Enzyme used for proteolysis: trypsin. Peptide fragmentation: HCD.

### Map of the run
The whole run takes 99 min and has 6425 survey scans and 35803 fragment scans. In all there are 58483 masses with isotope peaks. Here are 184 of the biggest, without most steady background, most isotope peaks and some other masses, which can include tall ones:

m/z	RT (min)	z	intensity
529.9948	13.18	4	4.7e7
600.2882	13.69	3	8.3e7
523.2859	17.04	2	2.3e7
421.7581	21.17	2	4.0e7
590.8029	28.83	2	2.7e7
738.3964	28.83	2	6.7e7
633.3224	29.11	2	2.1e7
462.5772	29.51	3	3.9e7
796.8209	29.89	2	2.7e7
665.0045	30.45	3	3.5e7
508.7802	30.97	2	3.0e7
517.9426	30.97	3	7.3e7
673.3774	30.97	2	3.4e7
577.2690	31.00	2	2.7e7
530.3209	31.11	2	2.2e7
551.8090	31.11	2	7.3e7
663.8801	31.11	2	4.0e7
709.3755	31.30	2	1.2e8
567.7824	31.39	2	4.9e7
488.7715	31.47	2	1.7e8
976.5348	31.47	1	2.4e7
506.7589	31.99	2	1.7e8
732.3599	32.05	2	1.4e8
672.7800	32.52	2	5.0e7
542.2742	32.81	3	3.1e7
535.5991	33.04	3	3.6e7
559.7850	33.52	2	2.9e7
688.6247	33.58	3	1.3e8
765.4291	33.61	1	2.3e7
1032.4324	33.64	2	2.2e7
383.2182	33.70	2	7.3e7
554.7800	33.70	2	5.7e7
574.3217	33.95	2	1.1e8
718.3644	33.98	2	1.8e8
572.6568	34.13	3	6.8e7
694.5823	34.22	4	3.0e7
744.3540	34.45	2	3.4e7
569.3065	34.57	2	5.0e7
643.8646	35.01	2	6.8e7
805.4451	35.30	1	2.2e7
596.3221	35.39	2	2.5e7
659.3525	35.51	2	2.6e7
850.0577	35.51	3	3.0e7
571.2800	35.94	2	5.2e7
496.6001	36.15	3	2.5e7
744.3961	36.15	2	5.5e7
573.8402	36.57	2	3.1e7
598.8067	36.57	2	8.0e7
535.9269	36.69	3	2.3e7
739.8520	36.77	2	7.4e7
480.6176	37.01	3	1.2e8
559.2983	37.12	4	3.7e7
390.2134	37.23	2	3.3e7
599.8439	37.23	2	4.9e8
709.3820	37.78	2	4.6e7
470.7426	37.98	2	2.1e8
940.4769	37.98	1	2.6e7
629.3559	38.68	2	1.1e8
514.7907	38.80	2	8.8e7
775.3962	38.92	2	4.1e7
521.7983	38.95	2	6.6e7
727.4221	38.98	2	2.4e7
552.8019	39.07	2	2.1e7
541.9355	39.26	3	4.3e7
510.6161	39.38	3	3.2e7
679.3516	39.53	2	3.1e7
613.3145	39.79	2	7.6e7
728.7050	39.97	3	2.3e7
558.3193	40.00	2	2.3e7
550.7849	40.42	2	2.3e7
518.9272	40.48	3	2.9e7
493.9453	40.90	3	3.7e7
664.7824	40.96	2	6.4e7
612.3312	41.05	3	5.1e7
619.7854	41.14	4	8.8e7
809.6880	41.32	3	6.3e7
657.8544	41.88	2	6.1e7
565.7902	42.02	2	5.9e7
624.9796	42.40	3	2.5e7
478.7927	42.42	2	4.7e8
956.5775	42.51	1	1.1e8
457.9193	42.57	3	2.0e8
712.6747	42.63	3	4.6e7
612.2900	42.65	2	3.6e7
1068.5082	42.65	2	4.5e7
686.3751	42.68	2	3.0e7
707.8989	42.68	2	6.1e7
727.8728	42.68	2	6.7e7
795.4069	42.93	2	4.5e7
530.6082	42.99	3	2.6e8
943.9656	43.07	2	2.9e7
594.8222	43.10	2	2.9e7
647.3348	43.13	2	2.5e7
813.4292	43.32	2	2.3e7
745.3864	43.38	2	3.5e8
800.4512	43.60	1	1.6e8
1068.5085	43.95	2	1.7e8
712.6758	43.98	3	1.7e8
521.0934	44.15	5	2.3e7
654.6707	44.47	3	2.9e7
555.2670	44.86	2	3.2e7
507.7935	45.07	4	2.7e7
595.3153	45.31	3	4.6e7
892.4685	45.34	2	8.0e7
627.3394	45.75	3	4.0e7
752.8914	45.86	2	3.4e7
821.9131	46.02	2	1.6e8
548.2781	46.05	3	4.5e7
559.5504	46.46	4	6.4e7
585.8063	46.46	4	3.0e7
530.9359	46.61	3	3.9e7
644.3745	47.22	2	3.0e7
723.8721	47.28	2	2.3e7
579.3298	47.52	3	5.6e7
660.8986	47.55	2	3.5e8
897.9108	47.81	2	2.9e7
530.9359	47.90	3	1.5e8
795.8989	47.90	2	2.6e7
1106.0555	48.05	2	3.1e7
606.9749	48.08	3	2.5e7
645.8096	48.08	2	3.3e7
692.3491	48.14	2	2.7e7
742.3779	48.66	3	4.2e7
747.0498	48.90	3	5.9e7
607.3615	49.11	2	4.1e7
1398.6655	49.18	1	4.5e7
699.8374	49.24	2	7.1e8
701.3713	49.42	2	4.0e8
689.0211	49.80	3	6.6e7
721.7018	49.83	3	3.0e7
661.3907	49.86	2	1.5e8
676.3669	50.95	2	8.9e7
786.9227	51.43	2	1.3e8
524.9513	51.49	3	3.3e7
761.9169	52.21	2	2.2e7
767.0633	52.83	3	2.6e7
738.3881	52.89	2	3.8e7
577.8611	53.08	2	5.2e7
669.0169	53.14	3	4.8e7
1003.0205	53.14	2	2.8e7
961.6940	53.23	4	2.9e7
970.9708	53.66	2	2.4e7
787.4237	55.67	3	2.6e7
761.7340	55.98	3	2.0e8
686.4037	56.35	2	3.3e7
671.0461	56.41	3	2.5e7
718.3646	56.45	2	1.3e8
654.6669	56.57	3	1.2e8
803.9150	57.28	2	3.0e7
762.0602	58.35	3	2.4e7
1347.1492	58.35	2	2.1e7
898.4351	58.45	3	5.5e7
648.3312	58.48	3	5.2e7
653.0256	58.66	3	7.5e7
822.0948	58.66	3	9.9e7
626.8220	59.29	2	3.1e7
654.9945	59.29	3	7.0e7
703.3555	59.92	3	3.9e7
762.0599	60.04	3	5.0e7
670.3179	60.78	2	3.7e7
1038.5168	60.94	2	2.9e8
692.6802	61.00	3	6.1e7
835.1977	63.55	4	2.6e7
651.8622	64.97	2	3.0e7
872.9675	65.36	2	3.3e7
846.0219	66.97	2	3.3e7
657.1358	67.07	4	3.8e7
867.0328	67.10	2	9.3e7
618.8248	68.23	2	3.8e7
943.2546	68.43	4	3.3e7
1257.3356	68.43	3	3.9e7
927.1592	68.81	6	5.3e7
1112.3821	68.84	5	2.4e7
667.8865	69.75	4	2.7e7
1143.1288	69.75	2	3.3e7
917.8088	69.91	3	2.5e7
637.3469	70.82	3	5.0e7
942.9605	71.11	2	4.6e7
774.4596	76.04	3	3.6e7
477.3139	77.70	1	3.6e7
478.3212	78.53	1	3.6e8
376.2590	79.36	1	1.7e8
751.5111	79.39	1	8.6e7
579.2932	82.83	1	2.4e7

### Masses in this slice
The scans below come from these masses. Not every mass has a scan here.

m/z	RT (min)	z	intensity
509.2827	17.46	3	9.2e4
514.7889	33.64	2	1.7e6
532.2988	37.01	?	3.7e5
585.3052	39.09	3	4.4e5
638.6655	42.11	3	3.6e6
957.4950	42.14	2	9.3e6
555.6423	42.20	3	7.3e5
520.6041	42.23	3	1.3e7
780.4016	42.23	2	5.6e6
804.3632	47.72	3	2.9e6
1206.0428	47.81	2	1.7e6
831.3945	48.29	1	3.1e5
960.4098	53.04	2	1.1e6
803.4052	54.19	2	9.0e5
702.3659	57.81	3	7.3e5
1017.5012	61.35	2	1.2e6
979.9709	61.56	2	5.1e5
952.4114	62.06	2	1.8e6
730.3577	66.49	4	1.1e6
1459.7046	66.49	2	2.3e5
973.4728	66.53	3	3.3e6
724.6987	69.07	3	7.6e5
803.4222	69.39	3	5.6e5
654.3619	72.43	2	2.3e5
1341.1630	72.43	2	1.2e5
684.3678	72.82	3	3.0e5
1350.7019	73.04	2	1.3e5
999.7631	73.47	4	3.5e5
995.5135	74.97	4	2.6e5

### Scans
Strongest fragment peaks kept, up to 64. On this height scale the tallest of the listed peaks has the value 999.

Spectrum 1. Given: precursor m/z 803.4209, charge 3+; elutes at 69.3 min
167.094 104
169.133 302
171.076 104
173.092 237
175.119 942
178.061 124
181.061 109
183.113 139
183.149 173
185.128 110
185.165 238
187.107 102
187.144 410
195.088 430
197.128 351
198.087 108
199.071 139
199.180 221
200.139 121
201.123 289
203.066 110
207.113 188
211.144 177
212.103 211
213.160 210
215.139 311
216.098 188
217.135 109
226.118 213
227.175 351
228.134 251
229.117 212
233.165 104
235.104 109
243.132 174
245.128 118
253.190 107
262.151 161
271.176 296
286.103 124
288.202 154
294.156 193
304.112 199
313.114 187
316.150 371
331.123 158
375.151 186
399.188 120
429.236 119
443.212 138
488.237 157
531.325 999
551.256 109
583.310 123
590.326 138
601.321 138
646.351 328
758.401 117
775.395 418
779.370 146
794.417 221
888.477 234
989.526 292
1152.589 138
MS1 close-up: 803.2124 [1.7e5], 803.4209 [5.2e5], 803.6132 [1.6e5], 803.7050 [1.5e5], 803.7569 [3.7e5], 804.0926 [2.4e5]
Peak assignments:
mz,ion
175.119,y1
288.202,y2
531.325,y5
646.351,y6
775.395,y7
888.477,y8
989.526,y9
1152.589,y10
173.092,b2
375.151,b4
488.237,b5
601.321,b6
271.176,y2-NH3
583.310,b6-H2O
286.103,int. TSD-H2O
304.112,int. TSD
313.114,int. QSD-H2O
316.150,int. SDL
331.123,int. QSD
429.236,int. SDLL
Sequences that fit:
  ATSDLLLVQSDLYTLEDGSVIR [almost certain, 99%]

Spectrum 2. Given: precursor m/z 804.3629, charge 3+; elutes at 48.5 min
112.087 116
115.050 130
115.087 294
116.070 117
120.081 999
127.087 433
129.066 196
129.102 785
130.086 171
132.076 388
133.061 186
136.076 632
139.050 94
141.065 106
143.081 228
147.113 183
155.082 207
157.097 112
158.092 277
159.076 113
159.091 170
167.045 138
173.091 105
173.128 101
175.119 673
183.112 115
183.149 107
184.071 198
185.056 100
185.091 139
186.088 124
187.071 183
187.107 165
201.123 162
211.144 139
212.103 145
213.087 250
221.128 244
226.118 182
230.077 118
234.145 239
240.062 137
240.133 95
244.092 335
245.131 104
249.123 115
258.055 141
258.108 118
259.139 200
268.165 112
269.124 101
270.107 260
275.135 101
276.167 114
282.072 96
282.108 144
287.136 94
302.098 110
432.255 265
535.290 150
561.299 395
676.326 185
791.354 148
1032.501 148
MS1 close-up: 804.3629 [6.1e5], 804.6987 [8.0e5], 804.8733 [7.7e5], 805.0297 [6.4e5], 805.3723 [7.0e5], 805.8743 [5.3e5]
Peak assignments:
mz,ion
175.119,y1
276.167,y2
432.255,y4
561.299,y5
676.326,y6
791.354,y7
1032.501,y10
143.081,b2
258.108,b3
158.092,y1-NH3
259.139,y2-NH3
115.087,a2
269.124,int. TGQ-H2O
287.136,int. TGQ
302.098,int. DEG
112.087,imm R-NH3
120.081,imm F
Sequences that fit:
  AADQMTGQTFNDVGALDDEGVTR [highly likely, 90%]

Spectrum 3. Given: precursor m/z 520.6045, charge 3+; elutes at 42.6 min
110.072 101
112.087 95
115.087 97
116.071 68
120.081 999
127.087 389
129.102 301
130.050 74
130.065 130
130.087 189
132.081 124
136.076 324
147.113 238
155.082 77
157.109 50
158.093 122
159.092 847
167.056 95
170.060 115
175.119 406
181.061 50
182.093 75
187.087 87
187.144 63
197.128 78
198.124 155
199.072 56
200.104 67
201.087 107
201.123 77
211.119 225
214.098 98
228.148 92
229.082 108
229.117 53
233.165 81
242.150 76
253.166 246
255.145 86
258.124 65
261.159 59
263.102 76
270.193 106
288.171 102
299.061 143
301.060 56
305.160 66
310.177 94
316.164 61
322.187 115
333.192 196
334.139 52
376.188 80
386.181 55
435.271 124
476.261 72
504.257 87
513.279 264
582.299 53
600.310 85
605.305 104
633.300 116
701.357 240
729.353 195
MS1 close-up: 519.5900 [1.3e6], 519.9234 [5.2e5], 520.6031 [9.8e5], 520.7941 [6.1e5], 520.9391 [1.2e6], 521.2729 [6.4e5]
Peak assignments:
mz,ion
147.113,y1
333.192,y2
270.193,b2
513.279,b4
600.310,b5
729.353,b6
129.102,y1-H2O
130.087,y1-NH3
316.164,y2-NH3
253.166,b2-NH3
127.087,b2-NH3(2+)
582.299,b5-H2O
605.305,b10-H2O(2+)
701.357,a6
386.181,int. QAW
112.087,imm R-NH3
159.092,imm W
Sequences that fit:
  LRQDSELQAWWK [highly likely, 85%]

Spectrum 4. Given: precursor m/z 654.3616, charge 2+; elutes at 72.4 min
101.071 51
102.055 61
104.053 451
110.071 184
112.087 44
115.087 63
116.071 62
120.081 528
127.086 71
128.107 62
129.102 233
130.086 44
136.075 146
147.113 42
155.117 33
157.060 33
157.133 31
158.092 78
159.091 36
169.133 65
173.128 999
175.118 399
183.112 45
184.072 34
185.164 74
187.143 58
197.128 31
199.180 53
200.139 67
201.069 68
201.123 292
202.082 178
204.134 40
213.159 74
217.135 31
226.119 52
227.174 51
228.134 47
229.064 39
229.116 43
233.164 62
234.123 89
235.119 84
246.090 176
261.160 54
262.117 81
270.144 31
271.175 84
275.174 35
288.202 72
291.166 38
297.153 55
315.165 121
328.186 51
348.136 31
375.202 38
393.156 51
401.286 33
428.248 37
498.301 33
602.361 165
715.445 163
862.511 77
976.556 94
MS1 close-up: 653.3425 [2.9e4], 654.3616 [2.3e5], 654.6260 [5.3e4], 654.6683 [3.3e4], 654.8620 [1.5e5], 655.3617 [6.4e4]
Peak assignments:
mz,ion
175.118,y1
288.202,y2
401.286,y3
602.361,y5
715.445,y6
862.511,y7
976.556,y8
201.123,b2
158.092,y1-NH3
271.175,y2-NH3
498.301,y4-NH3
183.112,b2-H2O
173.128,a2
184.072,int. SN-H2O
199.180,int. IL-CO
200.139,int. NI-CO
202.082,int. SN
227.174,int. IL
228.134,int. NI
233.164,int. FL-CO
234.123,int. NF-CO
246.090,int. MN
261.160,int. FL
262.117,int. NF
297.153,int. LSN-H2O
315.165,int. LSN
375.202,int. NFL
393.156,int. MNF
428.248,int. LSNI
104.053,imm M
112.087,imm R-NH3
120.081,imm F
Sequences that fit:
  SLMNFLSNILR [almost certain, 99%]

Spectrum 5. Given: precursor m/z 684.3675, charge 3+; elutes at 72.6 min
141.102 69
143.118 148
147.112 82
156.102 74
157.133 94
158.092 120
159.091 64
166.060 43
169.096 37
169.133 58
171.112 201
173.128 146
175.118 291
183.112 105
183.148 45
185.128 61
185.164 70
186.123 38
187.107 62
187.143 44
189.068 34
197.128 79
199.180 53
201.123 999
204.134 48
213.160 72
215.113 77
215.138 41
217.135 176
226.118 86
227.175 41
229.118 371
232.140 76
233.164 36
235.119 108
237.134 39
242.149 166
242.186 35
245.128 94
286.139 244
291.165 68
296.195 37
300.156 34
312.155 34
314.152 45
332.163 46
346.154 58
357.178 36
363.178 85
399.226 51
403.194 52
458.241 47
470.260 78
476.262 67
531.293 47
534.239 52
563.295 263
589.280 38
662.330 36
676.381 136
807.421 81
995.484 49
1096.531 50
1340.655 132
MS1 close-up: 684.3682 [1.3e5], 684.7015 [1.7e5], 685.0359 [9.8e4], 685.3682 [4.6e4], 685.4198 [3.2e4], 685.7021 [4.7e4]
Peak assignments:
mz,ion
175.118,y1
232.140,y2
363.178,y3
476.262,y4
563.295,y5
676.381,y6
807.421,y7
995.484,y9
1096.531,y10
1340.655,y12
229.118,b2
286.139,b3
399.226,b4
470.260,b5
158.092,y1-NH3
215.113,y2-NH3
346.154,y3-NH3
201.123,a2
143.118,int. LG-CO
157.133,int. LA-CO
171.112,int. LG
185.128,int. LA
189.068,int. GM
217.135,int. PF-CO
242.149,int. GLA
242.186,int. IK
245.128,int. PF
314.152,int. MIS-H2O
332.163,int. MIS
403.194,int. PFTG
534.239,int. PFTGM
Sequences that fit:
  DLGLAIKPFTGMMISLMGR [almost certain, 99%]

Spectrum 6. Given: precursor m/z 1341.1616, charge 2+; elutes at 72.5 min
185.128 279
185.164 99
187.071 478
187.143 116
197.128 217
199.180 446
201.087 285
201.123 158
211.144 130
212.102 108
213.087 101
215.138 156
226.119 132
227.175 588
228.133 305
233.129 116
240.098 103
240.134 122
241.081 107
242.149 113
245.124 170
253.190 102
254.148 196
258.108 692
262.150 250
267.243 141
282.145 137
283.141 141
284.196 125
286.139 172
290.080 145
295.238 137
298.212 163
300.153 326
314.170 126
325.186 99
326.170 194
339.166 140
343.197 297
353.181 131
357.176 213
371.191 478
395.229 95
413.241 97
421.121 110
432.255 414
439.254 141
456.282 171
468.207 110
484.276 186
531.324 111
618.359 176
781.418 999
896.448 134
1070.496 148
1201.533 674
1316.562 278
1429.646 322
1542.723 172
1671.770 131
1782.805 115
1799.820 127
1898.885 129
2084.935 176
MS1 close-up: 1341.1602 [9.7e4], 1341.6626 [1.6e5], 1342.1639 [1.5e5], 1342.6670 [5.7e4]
Peak assignments:
mz,ion
262.150,y2
432.255,y4
531.324,y5
618.359,y6
781.418,y7
896.448,y8
1070.496,y9
1201.533,y10
1316.562,y11
1429.646,y12
1542.723,y13
1671.770,y14
1799.820,y15
1898.885,y16
2084.935,y18
227.175,b2
298.212,b3
484.276,b5
245.124,y2-NH3
1782.805,y15-NH3
199.180,a2
456.282,a5
185.128,int. LA
187.071,int. EG
201.087,int. AE
201.123,int. LS
228.133,int. VQ
240.098,int. QE-H2O
258.108,int. QE
282.145,int. EGI-H2O
286.139,int. GEV
290.080,int. C(+71.04)D
300.153,int. EGI
314.170,int. LAE
339.166,int. EVQ-H2O
353.181,int. QEI-H2O
357.176,int. EVQ
371.191,int. QEI
421.121,int. DMC(+71.04)
Sequences that fit:
  ILAEGIGEVQEIIDMC(+71.04)DYSVGLSR [highly likely, 90%]

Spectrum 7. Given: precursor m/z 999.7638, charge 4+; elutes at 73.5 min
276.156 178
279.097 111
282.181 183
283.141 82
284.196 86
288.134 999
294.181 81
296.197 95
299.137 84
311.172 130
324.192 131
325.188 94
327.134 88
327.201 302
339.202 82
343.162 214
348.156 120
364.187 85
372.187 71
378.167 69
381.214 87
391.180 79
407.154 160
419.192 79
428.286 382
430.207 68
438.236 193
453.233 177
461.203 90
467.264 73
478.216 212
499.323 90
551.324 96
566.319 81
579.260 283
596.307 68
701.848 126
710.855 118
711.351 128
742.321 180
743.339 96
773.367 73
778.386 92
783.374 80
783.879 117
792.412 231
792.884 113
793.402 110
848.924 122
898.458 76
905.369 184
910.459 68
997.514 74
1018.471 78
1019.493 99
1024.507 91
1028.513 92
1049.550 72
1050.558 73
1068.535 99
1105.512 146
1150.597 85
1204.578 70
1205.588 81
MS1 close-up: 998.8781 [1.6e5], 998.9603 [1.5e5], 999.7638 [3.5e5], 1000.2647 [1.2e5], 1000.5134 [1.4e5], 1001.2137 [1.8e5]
Peak assignments:
mz,ion
381.214,y3
438.236,y4
551.324,y5
348.156,b3
419.192,b4
997.514,b9
1068.535,b10
1205.588,b11
710.855,b13(2+)
848.924,b15(2+)
898.458,b16(2+)
364.187,y3-NH3
324.192,y6-NH3(2+)
701.848,b13-H2O(2+)
783.374,b14-H2O(2+)
783.879,b14-NH3(2+)
1019.493,b19-NH3(2+)
284.196,int. LLG
711.351,b13(2+) M+1
Sequences that fit:
  AFEALNTHLAHNTYLVGDSVTLADIITTSNM(+15.99)LLGFSK as its M+2 isotope [highly likely, 90%]

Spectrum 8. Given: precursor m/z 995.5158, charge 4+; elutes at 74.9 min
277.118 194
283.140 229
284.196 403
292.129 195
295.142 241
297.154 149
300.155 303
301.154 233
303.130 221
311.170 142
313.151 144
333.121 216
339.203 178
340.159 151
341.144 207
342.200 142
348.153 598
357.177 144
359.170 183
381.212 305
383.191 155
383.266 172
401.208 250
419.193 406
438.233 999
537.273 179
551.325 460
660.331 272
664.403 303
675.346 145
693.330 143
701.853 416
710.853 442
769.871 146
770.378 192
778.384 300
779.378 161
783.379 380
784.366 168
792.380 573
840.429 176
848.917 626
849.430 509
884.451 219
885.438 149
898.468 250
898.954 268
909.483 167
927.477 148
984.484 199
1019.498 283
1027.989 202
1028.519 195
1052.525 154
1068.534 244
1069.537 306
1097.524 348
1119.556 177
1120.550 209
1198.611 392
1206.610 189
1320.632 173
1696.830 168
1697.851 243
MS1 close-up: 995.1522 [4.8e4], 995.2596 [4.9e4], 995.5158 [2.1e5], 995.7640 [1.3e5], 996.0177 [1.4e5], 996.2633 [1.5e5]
Peak assignments:
mz,ion
381.212,y3
438.233,y4
551.325,y5
664.403,y6
909.483,y8
1198.611,y11
348.153,b3
419.193,b4
1068.534,b10
660.331,b12(2+)
710.853,b13(2+)
792.380,b14(2+)
1696.830,b15
848.917,b15(2+)
898.468,b16(2+)
984.484,b18(2+)
1027.989,b19(2+)
927.477,b26(3+)
701.853,b13-H2O(2+)
783.379,b14-H2O(2+)
1019.498,b19-NH3(2+)
1119.556,b21-NH3(2+)
277.118,int. FE
284.196,int. LLG
292.129,int. GFS
300.155,int. LAD
303.130,int. TSN
333.121,int. SNM
342.200,int. DII
1069.537,b10 M+1
Sequences that fit:
  AFEALNTHLAHNTYLVGDSVTLADIITTSNMLLGFSK as its M+1 isotope [highly likely, 90%]

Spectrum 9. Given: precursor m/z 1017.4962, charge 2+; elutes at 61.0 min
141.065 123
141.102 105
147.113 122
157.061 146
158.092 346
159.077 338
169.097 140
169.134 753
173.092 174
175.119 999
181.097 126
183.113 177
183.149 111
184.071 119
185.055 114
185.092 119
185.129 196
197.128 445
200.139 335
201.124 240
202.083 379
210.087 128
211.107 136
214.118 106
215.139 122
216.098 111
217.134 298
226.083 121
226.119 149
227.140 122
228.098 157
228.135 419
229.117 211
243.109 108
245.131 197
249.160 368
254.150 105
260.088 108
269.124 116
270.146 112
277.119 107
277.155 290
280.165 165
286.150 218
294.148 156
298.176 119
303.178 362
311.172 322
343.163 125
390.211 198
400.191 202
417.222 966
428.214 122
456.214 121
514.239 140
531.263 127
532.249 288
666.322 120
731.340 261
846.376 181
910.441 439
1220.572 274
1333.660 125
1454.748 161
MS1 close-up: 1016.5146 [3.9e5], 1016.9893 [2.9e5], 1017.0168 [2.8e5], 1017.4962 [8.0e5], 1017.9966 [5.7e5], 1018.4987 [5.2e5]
Peak assignments:
mz,ion
175.119,y1
303.178,y2
417.222,y3
531.263,y4
731.340,y6
846.376,y7
1220.572,y11
1333.660,y12
159.077,b2
158.092,y1-NH3
286.150,y2-NH3
400.191,y3-NH3
514.239,y4-NH3
141.065,b2-H2O
228.098,b3-H2O
456.214,b5-NH3
343.163,int. NLD
Sequences that fit:
  ASSNLDLLGFGIN(+0.98)AENNQR [highly likely, 90%]
  ASSNLDLLGFGINAEN(+0.98)NQR [less likely, 5%]
The doubt is over which residue is modified.

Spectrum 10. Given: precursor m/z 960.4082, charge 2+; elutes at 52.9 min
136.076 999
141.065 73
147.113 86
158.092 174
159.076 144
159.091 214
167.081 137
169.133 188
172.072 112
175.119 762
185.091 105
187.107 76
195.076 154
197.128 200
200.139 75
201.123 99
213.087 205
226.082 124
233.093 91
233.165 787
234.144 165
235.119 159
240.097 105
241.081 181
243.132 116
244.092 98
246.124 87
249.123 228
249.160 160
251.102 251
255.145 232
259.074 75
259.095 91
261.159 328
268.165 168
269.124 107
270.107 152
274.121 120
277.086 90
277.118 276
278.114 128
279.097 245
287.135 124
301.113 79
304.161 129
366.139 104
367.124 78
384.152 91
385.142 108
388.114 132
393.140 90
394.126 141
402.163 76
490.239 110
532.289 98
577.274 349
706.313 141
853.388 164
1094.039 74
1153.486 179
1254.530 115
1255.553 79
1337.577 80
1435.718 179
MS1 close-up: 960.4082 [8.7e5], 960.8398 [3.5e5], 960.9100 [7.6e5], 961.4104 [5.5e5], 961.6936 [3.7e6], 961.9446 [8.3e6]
Peak assignments:
mz,ion
175.119,y1
304.161,y2
490.239,y3
577.274,y4
706.313,y5
853.388,y6
1153.486,y9
1254.530,y10
261.159,b2
158.092,y1-NH3
287.135,y2-NH3
1337.577,y11-CH4SO
233.165,a2
301.113,int. GNE
402.163,int. TGNE
159.091,imm W
Sequences that fit:
  LFEEM(+15.99)TGNEFESWER [almost certain, 99%]

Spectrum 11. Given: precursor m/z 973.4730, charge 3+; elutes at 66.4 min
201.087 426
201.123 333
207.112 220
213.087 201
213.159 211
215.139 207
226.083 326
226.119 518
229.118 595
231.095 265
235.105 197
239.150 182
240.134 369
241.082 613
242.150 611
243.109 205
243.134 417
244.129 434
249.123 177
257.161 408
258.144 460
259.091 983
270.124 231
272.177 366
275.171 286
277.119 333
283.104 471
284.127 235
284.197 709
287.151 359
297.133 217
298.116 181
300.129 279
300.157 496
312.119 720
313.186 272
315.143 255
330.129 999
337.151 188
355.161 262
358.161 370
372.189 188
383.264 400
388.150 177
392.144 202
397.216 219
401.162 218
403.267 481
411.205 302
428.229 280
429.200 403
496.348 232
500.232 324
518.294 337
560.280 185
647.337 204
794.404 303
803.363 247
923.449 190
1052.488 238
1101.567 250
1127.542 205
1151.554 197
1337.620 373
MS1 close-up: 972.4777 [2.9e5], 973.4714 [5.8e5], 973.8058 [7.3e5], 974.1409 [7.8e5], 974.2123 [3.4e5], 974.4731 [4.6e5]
Peak assignments:
mz,ion
275.171,y2
403.267,y3
518.294,y4
647.337,y5
794.404,y6
923.449,y7
1052.488,y8
1151.554,y9
1337.620,y11
300.157,b3
429.200,b4
500.232,b5
257.161,y2-H2O
258.144,y2-NH3
Sequences that fit:
  AVEEAIQWLEGNQLGEVEEFEDKQK [almost certain, 98%]

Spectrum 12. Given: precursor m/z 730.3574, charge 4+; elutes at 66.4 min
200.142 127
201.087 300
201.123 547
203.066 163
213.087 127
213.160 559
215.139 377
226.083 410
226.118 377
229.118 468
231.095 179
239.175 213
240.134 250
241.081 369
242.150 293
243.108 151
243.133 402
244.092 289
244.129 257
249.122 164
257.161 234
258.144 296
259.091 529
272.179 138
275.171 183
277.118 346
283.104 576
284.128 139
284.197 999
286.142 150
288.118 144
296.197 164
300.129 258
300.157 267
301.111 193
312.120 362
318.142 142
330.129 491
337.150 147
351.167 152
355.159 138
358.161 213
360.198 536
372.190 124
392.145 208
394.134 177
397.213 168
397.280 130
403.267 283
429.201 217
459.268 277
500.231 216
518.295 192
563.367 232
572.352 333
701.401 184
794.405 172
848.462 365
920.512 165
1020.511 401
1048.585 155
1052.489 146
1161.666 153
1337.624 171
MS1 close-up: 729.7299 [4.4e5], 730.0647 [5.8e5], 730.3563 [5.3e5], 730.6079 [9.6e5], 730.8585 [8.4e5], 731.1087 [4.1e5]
The same neutral mass as scan 11, in a different charge state and at about the same time. Recurring here: that scan's b4, b5, y2, y3, y4, y6, y8 and y11.
Peak assignments:
mz,ion
275.171,y2
403.267,y3
518.295,y4
794.405,y6
1052.489,y8
1337.624,y11
300.157,b3
429.201,b4
500.231,b5
257.161,y2-H2O
258.144,y2-NH3
Sequences that fit:
  AVEEAIQWLEGNQLGEVEEFEDKQK [highly likely, 90%]

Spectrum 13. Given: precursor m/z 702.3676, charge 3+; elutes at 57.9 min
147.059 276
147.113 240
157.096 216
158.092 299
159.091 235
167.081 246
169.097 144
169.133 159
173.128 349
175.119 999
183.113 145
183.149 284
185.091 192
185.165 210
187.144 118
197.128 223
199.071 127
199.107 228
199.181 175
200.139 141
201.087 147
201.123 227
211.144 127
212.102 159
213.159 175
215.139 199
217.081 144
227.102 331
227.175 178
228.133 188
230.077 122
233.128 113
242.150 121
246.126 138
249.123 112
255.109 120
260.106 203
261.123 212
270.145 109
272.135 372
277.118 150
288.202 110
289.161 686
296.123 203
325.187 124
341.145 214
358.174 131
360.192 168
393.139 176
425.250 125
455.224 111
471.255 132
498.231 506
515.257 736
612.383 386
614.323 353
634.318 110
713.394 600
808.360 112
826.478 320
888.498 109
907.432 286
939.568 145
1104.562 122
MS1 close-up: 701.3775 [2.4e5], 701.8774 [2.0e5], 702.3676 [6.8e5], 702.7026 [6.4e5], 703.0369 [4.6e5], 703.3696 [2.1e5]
Peak assignments:
mz,ion
175.119,y1
289.161,y2
515.257,y4
614.323,y5
713.394,y6
826.478,y7
939.568,y8
471.255,b4
634.318,b5
808.360,b6
907.432,b7
158.092,y1-NH3
272.135,y2-NH3
498.231,y4-NH3
249.123,y4-H2O(2+)
341.145,int. PEN
393.139,int. NDY
Sequences that fit:
  KINDYC(+71.04)VMQLIVVPENR [about even, 45%]
  KLNDYC(+71.04)VMQLIVVPENR [about even, 45%]
These differ only by I and L, which have the same mass.

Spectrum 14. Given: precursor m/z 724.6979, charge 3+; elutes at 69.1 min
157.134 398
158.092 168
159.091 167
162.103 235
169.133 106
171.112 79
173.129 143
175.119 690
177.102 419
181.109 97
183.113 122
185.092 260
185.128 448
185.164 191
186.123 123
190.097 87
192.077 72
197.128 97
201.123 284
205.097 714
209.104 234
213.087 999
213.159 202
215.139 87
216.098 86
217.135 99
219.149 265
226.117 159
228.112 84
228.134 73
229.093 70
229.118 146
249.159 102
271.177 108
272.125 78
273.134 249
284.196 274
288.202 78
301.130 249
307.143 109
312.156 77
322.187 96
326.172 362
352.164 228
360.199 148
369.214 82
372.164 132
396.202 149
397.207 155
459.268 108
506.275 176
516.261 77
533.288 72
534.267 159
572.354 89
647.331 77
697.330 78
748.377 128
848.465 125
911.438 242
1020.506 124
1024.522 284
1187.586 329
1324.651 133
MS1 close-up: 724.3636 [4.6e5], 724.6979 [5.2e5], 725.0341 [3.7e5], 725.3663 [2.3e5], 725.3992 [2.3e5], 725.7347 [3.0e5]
Peak assignments:
mz,ion
175.119,y1
288.202,y2
533.288,y4
647.331,y5
748.377,y6
911.438,y7
1024.522,y8
1187.586,y9
1324.651,y10
205.097,b2
352.164,b3
158.092,y1-NH3
271.177,y2-NH3
516.261,y4-NH3
177.102,a2
312.156,int. VPD
322.187,int. LAH
326.172,int. PDL
372.164,int. AHY
397.207,int. PDLA
534.267,int. PDLAH
697.330,int. PDLAHY
Sequences that fit:
  FGFVPDLAHYLYTNNMLR as its M+1 isotope [almost certain, 99%]

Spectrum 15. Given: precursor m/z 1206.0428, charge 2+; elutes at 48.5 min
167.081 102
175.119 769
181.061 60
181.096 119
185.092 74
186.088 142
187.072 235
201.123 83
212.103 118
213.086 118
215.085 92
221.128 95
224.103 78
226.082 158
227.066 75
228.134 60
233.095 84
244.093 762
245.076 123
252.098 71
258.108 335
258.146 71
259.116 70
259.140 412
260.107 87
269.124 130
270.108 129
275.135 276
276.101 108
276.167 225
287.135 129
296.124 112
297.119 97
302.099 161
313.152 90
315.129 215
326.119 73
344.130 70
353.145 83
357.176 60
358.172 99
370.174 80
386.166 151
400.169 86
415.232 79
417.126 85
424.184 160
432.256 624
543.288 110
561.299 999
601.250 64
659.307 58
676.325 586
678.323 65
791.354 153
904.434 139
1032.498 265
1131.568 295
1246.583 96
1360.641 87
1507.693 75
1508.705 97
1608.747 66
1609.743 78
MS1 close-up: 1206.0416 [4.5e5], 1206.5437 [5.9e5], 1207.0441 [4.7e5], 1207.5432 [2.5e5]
Same neutral mass as scan 2, in a different charge state and at about the same time. Shared peaks include that scan's b3, y1, y2, y4, y5, y6, y7 and y10.
Peak assignments:
mz,ion
175.119,y1
276.167,y2
432.256,y4
561.299,y5
676.325,y6
791.354,y7
904.434,y8
1032.498,y10
1131.568,y11
1246.583,y12
1360.641,y13
1507.693,y14
1608.747,y15
258.108,b3
386.166,b4
259.140,y2-NH3
415.232,y4-NH3
543.288,y5-H2O
659.307,y6-NH3
358.172,a4
186.088,int. GQ
187.072,int. AD
201.123,int. VT
215.085,int. MT-H2O
227.066,int. DE-H2O
228.134,int. VGA
233.095,int. MT
244.093,int. DQ
245.076,int. DE
258.146,int. GVT
260.107,int. QM
269.124,int. TGQ-H2O
287.135,int. TGQ
302.099,int. DEG
315.129,int. ADQ
357.176,int. GALD
417.126,int. DDEG
1508.705,y14 M+1
1609.743,y15 M+1
Sequences that fit:
  AADQMTGQTFNDVGALDDEGVTR [almost certain, 99%]

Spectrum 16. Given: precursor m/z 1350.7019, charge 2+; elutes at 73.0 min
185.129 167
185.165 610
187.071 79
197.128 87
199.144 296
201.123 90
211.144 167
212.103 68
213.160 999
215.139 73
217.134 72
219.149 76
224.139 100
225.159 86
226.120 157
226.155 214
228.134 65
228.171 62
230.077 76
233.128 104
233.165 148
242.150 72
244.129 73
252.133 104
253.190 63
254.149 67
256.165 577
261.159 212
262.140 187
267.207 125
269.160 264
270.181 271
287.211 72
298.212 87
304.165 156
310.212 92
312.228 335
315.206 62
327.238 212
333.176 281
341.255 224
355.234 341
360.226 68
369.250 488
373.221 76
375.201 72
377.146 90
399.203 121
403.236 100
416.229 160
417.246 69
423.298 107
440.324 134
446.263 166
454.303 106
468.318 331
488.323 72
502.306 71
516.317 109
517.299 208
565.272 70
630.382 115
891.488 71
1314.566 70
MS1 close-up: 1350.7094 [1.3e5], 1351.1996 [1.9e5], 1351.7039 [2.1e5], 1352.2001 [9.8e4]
Peak assignments:
mz,ion
262.140,y2
333.176,y3
446.263,y4
517.299,y5
630.382,y6
891.488,y8
213.160,b2
312.228,b3
468.318,b5
244.129,y2-H2O
185.165,a2
440.324,a5
256.165,int. VVG
298.212,int. VVV
304.165,int. GVF
355.234,int. VVVG
369.250,int. LALA
375.201,int. NFL
377.146,int. DNF
403.236,int. VGVF
416.229,int. FPK(+43.01)
Sequences that fit:
  IVVVGVFPK(+43.01)FSGEEYDNFLALADK [less likely, 35%]

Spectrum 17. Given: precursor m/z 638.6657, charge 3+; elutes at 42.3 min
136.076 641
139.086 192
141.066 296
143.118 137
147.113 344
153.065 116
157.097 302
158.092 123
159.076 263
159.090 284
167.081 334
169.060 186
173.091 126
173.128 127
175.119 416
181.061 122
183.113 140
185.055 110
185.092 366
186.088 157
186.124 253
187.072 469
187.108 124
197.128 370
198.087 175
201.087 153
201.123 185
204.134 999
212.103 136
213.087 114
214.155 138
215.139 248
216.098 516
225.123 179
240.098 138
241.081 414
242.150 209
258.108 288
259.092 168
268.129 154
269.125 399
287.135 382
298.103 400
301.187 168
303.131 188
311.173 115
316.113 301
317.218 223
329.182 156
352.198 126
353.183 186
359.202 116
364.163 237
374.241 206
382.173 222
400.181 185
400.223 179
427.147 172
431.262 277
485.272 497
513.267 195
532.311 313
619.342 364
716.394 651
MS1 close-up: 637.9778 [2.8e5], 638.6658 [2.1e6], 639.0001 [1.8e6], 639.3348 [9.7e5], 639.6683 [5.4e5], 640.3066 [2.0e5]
Peak assignments:
mz,ion
147.113,y1
204.134,y2
317.218,y3
374.241,y4
431.262,y5
532.311,y6
619.342,y7
716.394,y8
159.076,b2
287.135,b3
400.223,b4
186.124,y2-H2O
187.108,y2-NH3
141.066,b2-H2O
269.125,b3-H2O
198.087,int. TGG-H2O
216.098,int. TGG
298.103,int. EGE-H2O
303.131,int. STGG
311.173,int. SQL-H2O
316.113,int. EGE
329.182,int. SQL
400.181,int. PSTGG
513.267,int. PSTGGI
Sequences that fit:
  ASQLQEGEEILPSTGGIGK [almost certain, 99%]

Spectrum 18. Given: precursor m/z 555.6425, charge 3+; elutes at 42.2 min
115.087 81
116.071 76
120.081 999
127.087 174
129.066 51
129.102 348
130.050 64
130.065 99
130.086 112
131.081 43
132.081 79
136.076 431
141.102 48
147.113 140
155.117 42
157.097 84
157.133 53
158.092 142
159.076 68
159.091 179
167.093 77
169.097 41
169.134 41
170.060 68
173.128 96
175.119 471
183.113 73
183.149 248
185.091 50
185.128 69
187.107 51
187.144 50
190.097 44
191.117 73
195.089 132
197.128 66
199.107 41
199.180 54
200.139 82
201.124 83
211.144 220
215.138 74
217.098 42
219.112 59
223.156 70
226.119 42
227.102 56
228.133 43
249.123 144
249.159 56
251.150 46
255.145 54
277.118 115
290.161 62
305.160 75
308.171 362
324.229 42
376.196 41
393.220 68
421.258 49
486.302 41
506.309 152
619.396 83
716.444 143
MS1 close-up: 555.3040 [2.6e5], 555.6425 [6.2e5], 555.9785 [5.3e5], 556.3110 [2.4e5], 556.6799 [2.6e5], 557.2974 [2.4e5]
Peak assignments:
mz,ion
175.119,y1
393.220,y3
506.309,y4
619.396,y5
716.444,y6
308.171,b3
421.258,b4
158.092,y1-NH3
305.160,y2-NH3
376.196,y3-NH3
290.161,b3-H2O
324.229,int. PLI
120.081,imm F
Sequences that fit:
  LGHISQEPSPLIAFR [almost certain, 99%]

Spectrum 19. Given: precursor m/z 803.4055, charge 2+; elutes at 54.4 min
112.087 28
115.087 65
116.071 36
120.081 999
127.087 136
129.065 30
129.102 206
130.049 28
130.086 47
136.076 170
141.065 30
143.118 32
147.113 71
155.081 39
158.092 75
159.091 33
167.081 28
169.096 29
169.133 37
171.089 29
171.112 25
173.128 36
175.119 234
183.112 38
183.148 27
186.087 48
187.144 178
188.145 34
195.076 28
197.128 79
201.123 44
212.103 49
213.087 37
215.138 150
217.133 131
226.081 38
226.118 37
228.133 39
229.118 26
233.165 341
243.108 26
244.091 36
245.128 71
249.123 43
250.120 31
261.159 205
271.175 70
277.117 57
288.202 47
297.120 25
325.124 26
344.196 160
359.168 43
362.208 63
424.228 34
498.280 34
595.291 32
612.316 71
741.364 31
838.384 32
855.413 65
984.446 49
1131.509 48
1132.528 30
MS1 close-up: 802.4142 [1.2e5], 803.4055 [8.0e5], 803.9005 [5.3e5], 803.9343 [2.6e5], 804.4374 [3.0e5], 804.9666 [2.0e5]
Peak assignments:
mz,ion
175.119,y1
288.202,y2
498.280,y4
612.316,y5
741.364,y6
855.413,y7
984.446,y8
1131.509,y9
261.159,b2
362.208,b3
158.092,y1-NH3
271.175,y2-NH3
424.228,y3-NH3
595.291,y5-NH3
838.384,y7-NH3
344.196,b3-H2O
233.165,a2
187.144,int. LT-CO
197.128,int. LT-H2O
215.138,int. LT
226.081,int. EN-H2O
244.091,int. EN
249.123,int. FE-CO
277.117,int. FE
325.124,int. NGH(+15.99)
112.087,imm R-NH3
120.081,imm F
188.145,int. LT-CO M+1
Sequences that fit:
  FLTLFENENGH(+15.99)IR [more likely than not, 75%]

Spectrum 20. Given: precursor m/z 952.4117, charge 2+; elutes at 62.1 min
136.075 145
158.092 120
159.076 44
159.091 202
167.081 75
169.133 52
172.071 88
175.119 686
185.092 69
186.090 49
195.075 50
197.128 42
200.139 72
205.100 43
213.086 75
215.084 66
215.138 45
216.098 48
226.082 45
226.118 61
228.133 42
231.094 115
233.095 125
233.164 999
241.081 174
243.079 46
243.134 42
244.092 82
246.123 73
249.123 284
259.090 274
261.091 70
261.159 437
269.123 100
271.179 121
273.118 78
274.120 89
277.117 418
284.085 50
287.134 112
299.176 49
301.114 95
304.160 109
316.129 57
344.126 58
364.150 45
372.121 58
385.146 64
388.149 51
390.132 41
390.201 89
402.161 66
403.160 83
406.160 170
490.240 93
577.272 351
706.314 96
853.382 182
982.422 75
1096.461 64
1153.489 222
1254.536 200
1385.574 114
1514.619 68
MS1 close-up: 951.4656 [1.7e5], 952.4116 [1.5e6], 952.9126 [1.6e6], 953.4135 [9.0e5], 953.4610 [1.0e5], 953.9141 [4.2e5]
Against scan 10, the neutral mass is about 15.99 Da lighter. The peaks in common include scan 10's y1, y2, y3, y4, y5, y6, y9 and y10.
Peak assignments:
mz,ion
175.119,y1
304.160,y2
490.240,y3
577.272,y4
706.314,y5
853.382,y6
982.422,y7
1096.461,y8
1153.489,y9
1254.536,y10
1385.574,y11
1514.619,y12
261.159,b2
390.201,b3
158.092,y1-NH3
287.134,y2-NH3
233.164,a2
159.076,int. TG
172.071,int. GN
205.100,int. MT-CO
215.084,int. MT-H2O
216.098,int. NE-CO
226.082,int. NE-H2O
233.095,int. MT
241.081,int. EE-H2O
243.079,int. EM-H2O
244.092,int. NE
246.123,int. SW-CO
249.123,int. FE-CO
259.090,int. EE
261.091,int. EM
273.118,int. TGN
274.120,int. SW
277.117,int. FE
301.114,int. GNE
316.129,int. WE
364.150,int. FES
372.121,int. EEM-H2O
388.149,int. FEE-H2O
390.132,int. EEM
402.161,int. TGNE
403.160,int. ESW
406.160,int. FEE
159.091,imm W
Sequences that fit:
  LFEEMTGNEFESWER [almost certain, 99%]

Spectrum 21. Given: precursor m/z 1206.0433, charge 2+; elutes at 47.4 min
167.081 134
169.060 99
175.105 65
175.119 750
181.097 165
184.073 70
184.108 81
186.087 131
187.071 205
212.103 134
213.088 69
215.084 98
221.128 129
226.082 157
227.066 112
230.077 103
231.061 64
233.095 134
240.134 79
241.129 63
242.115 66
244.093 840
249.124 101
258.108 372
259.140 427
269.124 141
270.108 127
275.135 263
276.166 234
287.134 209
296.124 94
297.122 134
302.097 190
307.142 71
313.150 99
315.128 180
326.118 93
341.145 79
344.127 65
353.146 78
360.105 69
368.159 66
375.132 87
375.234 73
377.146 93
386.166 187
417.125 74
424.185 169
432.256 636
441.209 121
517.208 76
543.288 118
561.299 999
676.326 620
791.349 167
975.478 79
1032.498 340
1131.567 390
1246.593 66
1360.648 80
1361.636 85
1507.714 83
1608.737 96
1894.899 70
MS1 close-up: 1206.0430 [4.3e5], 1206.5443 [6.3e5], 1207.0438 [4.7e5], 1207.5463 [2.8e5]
Same precursor as scan 15. Recurring here: that scan's y6, y7, y10, y11, y12, y13, y14 and y15.
Peak assignments:
mz,ion
175.119,y1
276.166,y2
375.234,y3
432.256,y4
561.299,y5
676.326,y6
791.349,y7
975.478,y9
1032.498,y10
1131.567,y11
1246.593,y12
1360.648,y13
1507.714,y14
1608.737,y15
1894.899,y18
258.108,b3
386.166,b4
517.208,b5
259.140,y2-NH3
543.288,y5-H2O
368.159,b4-H2O
186.087,int. GQ
187.071,int. AD
215.084,int. MT-H2O
221.128,int. TF-CO
230.077,int. ND
231.061,int. DD
233.095,int. MT
244.093,int. DQ
249.124,int. TF
269.124,int. TGQ-H2O
287.134,int. TGQ
302.097,int. DEG
315.128,int. ADQ
360.105,int. DDE
375.132,int. DQM
377.146,int. FND
417.125,int. DDEG
Sequences that fit:
  AADQMTGQTFNDVGALDDEGVTR [almost certain, 99%]

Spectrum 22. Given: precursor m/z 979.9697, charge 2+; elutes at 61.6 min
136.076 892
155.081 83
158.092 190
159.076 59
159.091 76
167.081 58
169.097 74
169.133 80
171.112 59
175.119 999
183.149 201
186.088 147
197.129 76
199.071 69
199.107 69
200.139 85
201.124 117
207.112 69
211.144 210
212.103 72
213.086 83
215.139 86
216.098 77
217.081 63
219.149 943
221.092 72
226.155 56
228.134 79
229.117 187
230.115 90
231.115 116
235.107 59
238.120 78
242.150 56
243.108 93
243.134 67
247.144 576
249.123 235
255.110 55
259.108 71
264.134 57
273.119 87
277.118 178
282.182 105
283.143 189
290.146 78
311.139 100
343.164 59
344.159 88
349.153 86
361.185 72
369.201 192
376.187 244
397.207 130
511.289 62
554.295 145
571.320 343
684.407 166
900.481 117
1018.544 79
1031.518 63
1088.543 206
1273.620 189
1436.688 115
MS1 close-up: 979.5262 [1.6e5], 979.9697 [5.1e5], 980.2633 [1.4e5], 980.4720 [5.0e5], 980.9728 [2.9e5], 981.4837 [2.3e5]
Peak assignments:
mz,ion
175.119,y1
290.146,y2
361.185,y3
571.320,y5
684.407,y6
900.481,y8
1031.518,y9
1088.543,y10
1273.620,y12
1436.688,y13
247.144,b2
376.187,b3
158.092,y1-NH3
273.119,y2-NH3
344.159,y3-NH3
554.295,y5-NH3
219.149,a2
183.149,int. LP-CO
186.088,int. GQ
199.071,int. SE-H2O
201.124,int. VE-CO
211.144,int. LP
215.139,int. EL-CO
217.081,int. SE
221.092,int. YG
229.117,int. VE
243.108,int. GQG
243.134,int. EL
249.123,int. EF-CO
259.108,int. EF-H2O
277.118,int. EF
282.182,int. PLA
283.143,int. FY-CO
311.139,int. FY
349.153,int. YGQ
397.207,int. PLAD
136.076,imm Y
Sequences that fit:
  FVEFYGQGMSELPLADR [almost certain, 99%]

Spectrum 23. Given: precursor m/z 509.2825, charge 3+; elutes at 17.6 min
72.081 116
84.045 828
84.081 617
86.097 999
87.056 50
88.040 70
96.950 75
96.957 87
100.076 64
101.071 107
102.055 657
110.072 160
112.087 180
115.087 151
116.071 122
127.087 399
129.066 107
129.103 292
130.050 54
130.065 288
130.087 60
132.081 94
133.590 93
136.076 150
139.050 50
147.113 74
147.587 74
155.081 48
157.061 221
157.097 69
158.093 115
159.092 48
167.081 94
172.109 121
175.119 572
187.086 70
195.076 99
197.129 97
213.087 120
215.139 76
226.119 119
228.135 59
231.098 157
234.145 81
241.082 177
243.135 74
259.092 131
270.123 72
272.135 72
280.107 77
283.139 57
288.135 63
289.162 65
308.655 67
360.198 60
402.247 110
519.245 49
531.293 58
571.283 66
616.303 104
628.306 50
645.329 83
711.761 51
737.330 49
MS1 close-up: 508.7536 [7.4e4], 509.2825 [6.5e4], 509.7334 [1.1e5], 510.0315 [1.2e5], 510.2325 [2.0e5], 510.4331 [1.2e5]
Peak assignments:
mz,ion
175.119,y1
402.247,y4
519.245,b6
616.303,b7
158.093,y1-NH3
228.135,int. GLG
283.139,int. PQG
84.045,imm Q-NH3
86.097,imm L/I
101.071,imm Q
112.087,imm R-NH3
Sequences that fit:
  TTGTSAPPQGLLGLGR [highly likely, 90%]

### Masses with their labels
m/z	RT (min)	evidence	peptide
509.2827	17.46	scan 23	TTGTSAPPQGLLGLGR
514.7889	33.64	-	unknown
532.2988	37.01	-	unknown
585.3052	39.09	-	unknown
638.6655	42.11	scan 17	ASQLQEGEEILPSTGGIGK
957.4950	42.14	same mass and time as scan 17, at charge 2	ASQLQEGEEILPSTGGIGK
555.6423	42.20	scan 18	LGHISQEPSPLIAFR
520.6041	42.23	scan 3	LRQDSELQAWWK
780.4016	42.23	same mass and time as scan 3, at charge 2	LRQDSELQAWWK
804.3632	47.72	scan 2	AADQMTGQTFNDVGALDDEGVTR
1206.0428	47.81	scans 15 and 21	AADQMTGQTFNDVGALDDEGVTR
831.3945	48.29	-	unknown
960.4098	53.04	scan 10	LFEEM(+15.99)TGNEFESWER
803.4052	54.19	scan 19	FLTLFENENGH(+15.99)IR (uncertain)
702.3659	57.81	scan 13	KINDYC(+71.04)VMQLIVVPENR (I or L uncertain)
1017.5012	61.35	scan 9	ASSNLDLLGFGIN(+0.98)AENNQR (site uncertain)
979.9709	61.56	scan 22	FVEFYGQGMSELPLADR
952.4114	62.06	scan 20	LFEEMTGNEFESWER
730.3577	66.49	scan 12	AVEEAIQWLEGNQLGEVEEFEDKQK
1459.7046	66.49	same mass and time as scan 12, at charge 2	AVEEAIQWLEGNQLGEVEEFEDKQK
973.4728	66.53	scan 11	AVEEAIQWLEGNQLGEVEEFEDKQK
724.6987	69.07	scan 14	FGFVPDLAHYLYTNNMLR as its M+1 isotope
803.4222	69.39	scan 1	ATSDLLLVQSDLYTLEDGSVIR
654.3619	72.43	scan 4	SLMNFLSNILR
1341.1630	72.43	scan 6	ILAEGIGEVQEIIDMC(+71.04)DYSVGLSR
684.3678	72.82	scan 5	DLGLAIKPFTGMMISLMGR
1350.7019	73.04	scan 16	IVVVGVFPK(+43.01)FSGEEYDNFLALADK (only a guess)
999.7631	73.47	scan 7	AFEALNTHLAHNTYLVGDSVTLADIITTSNM(+15.99)LLGFSK as its M+2 isotope
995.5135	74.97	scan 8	AFEALNTHLAHNTYLVGDSVTLADIITTSNMLLGFSK as its M+1 isotope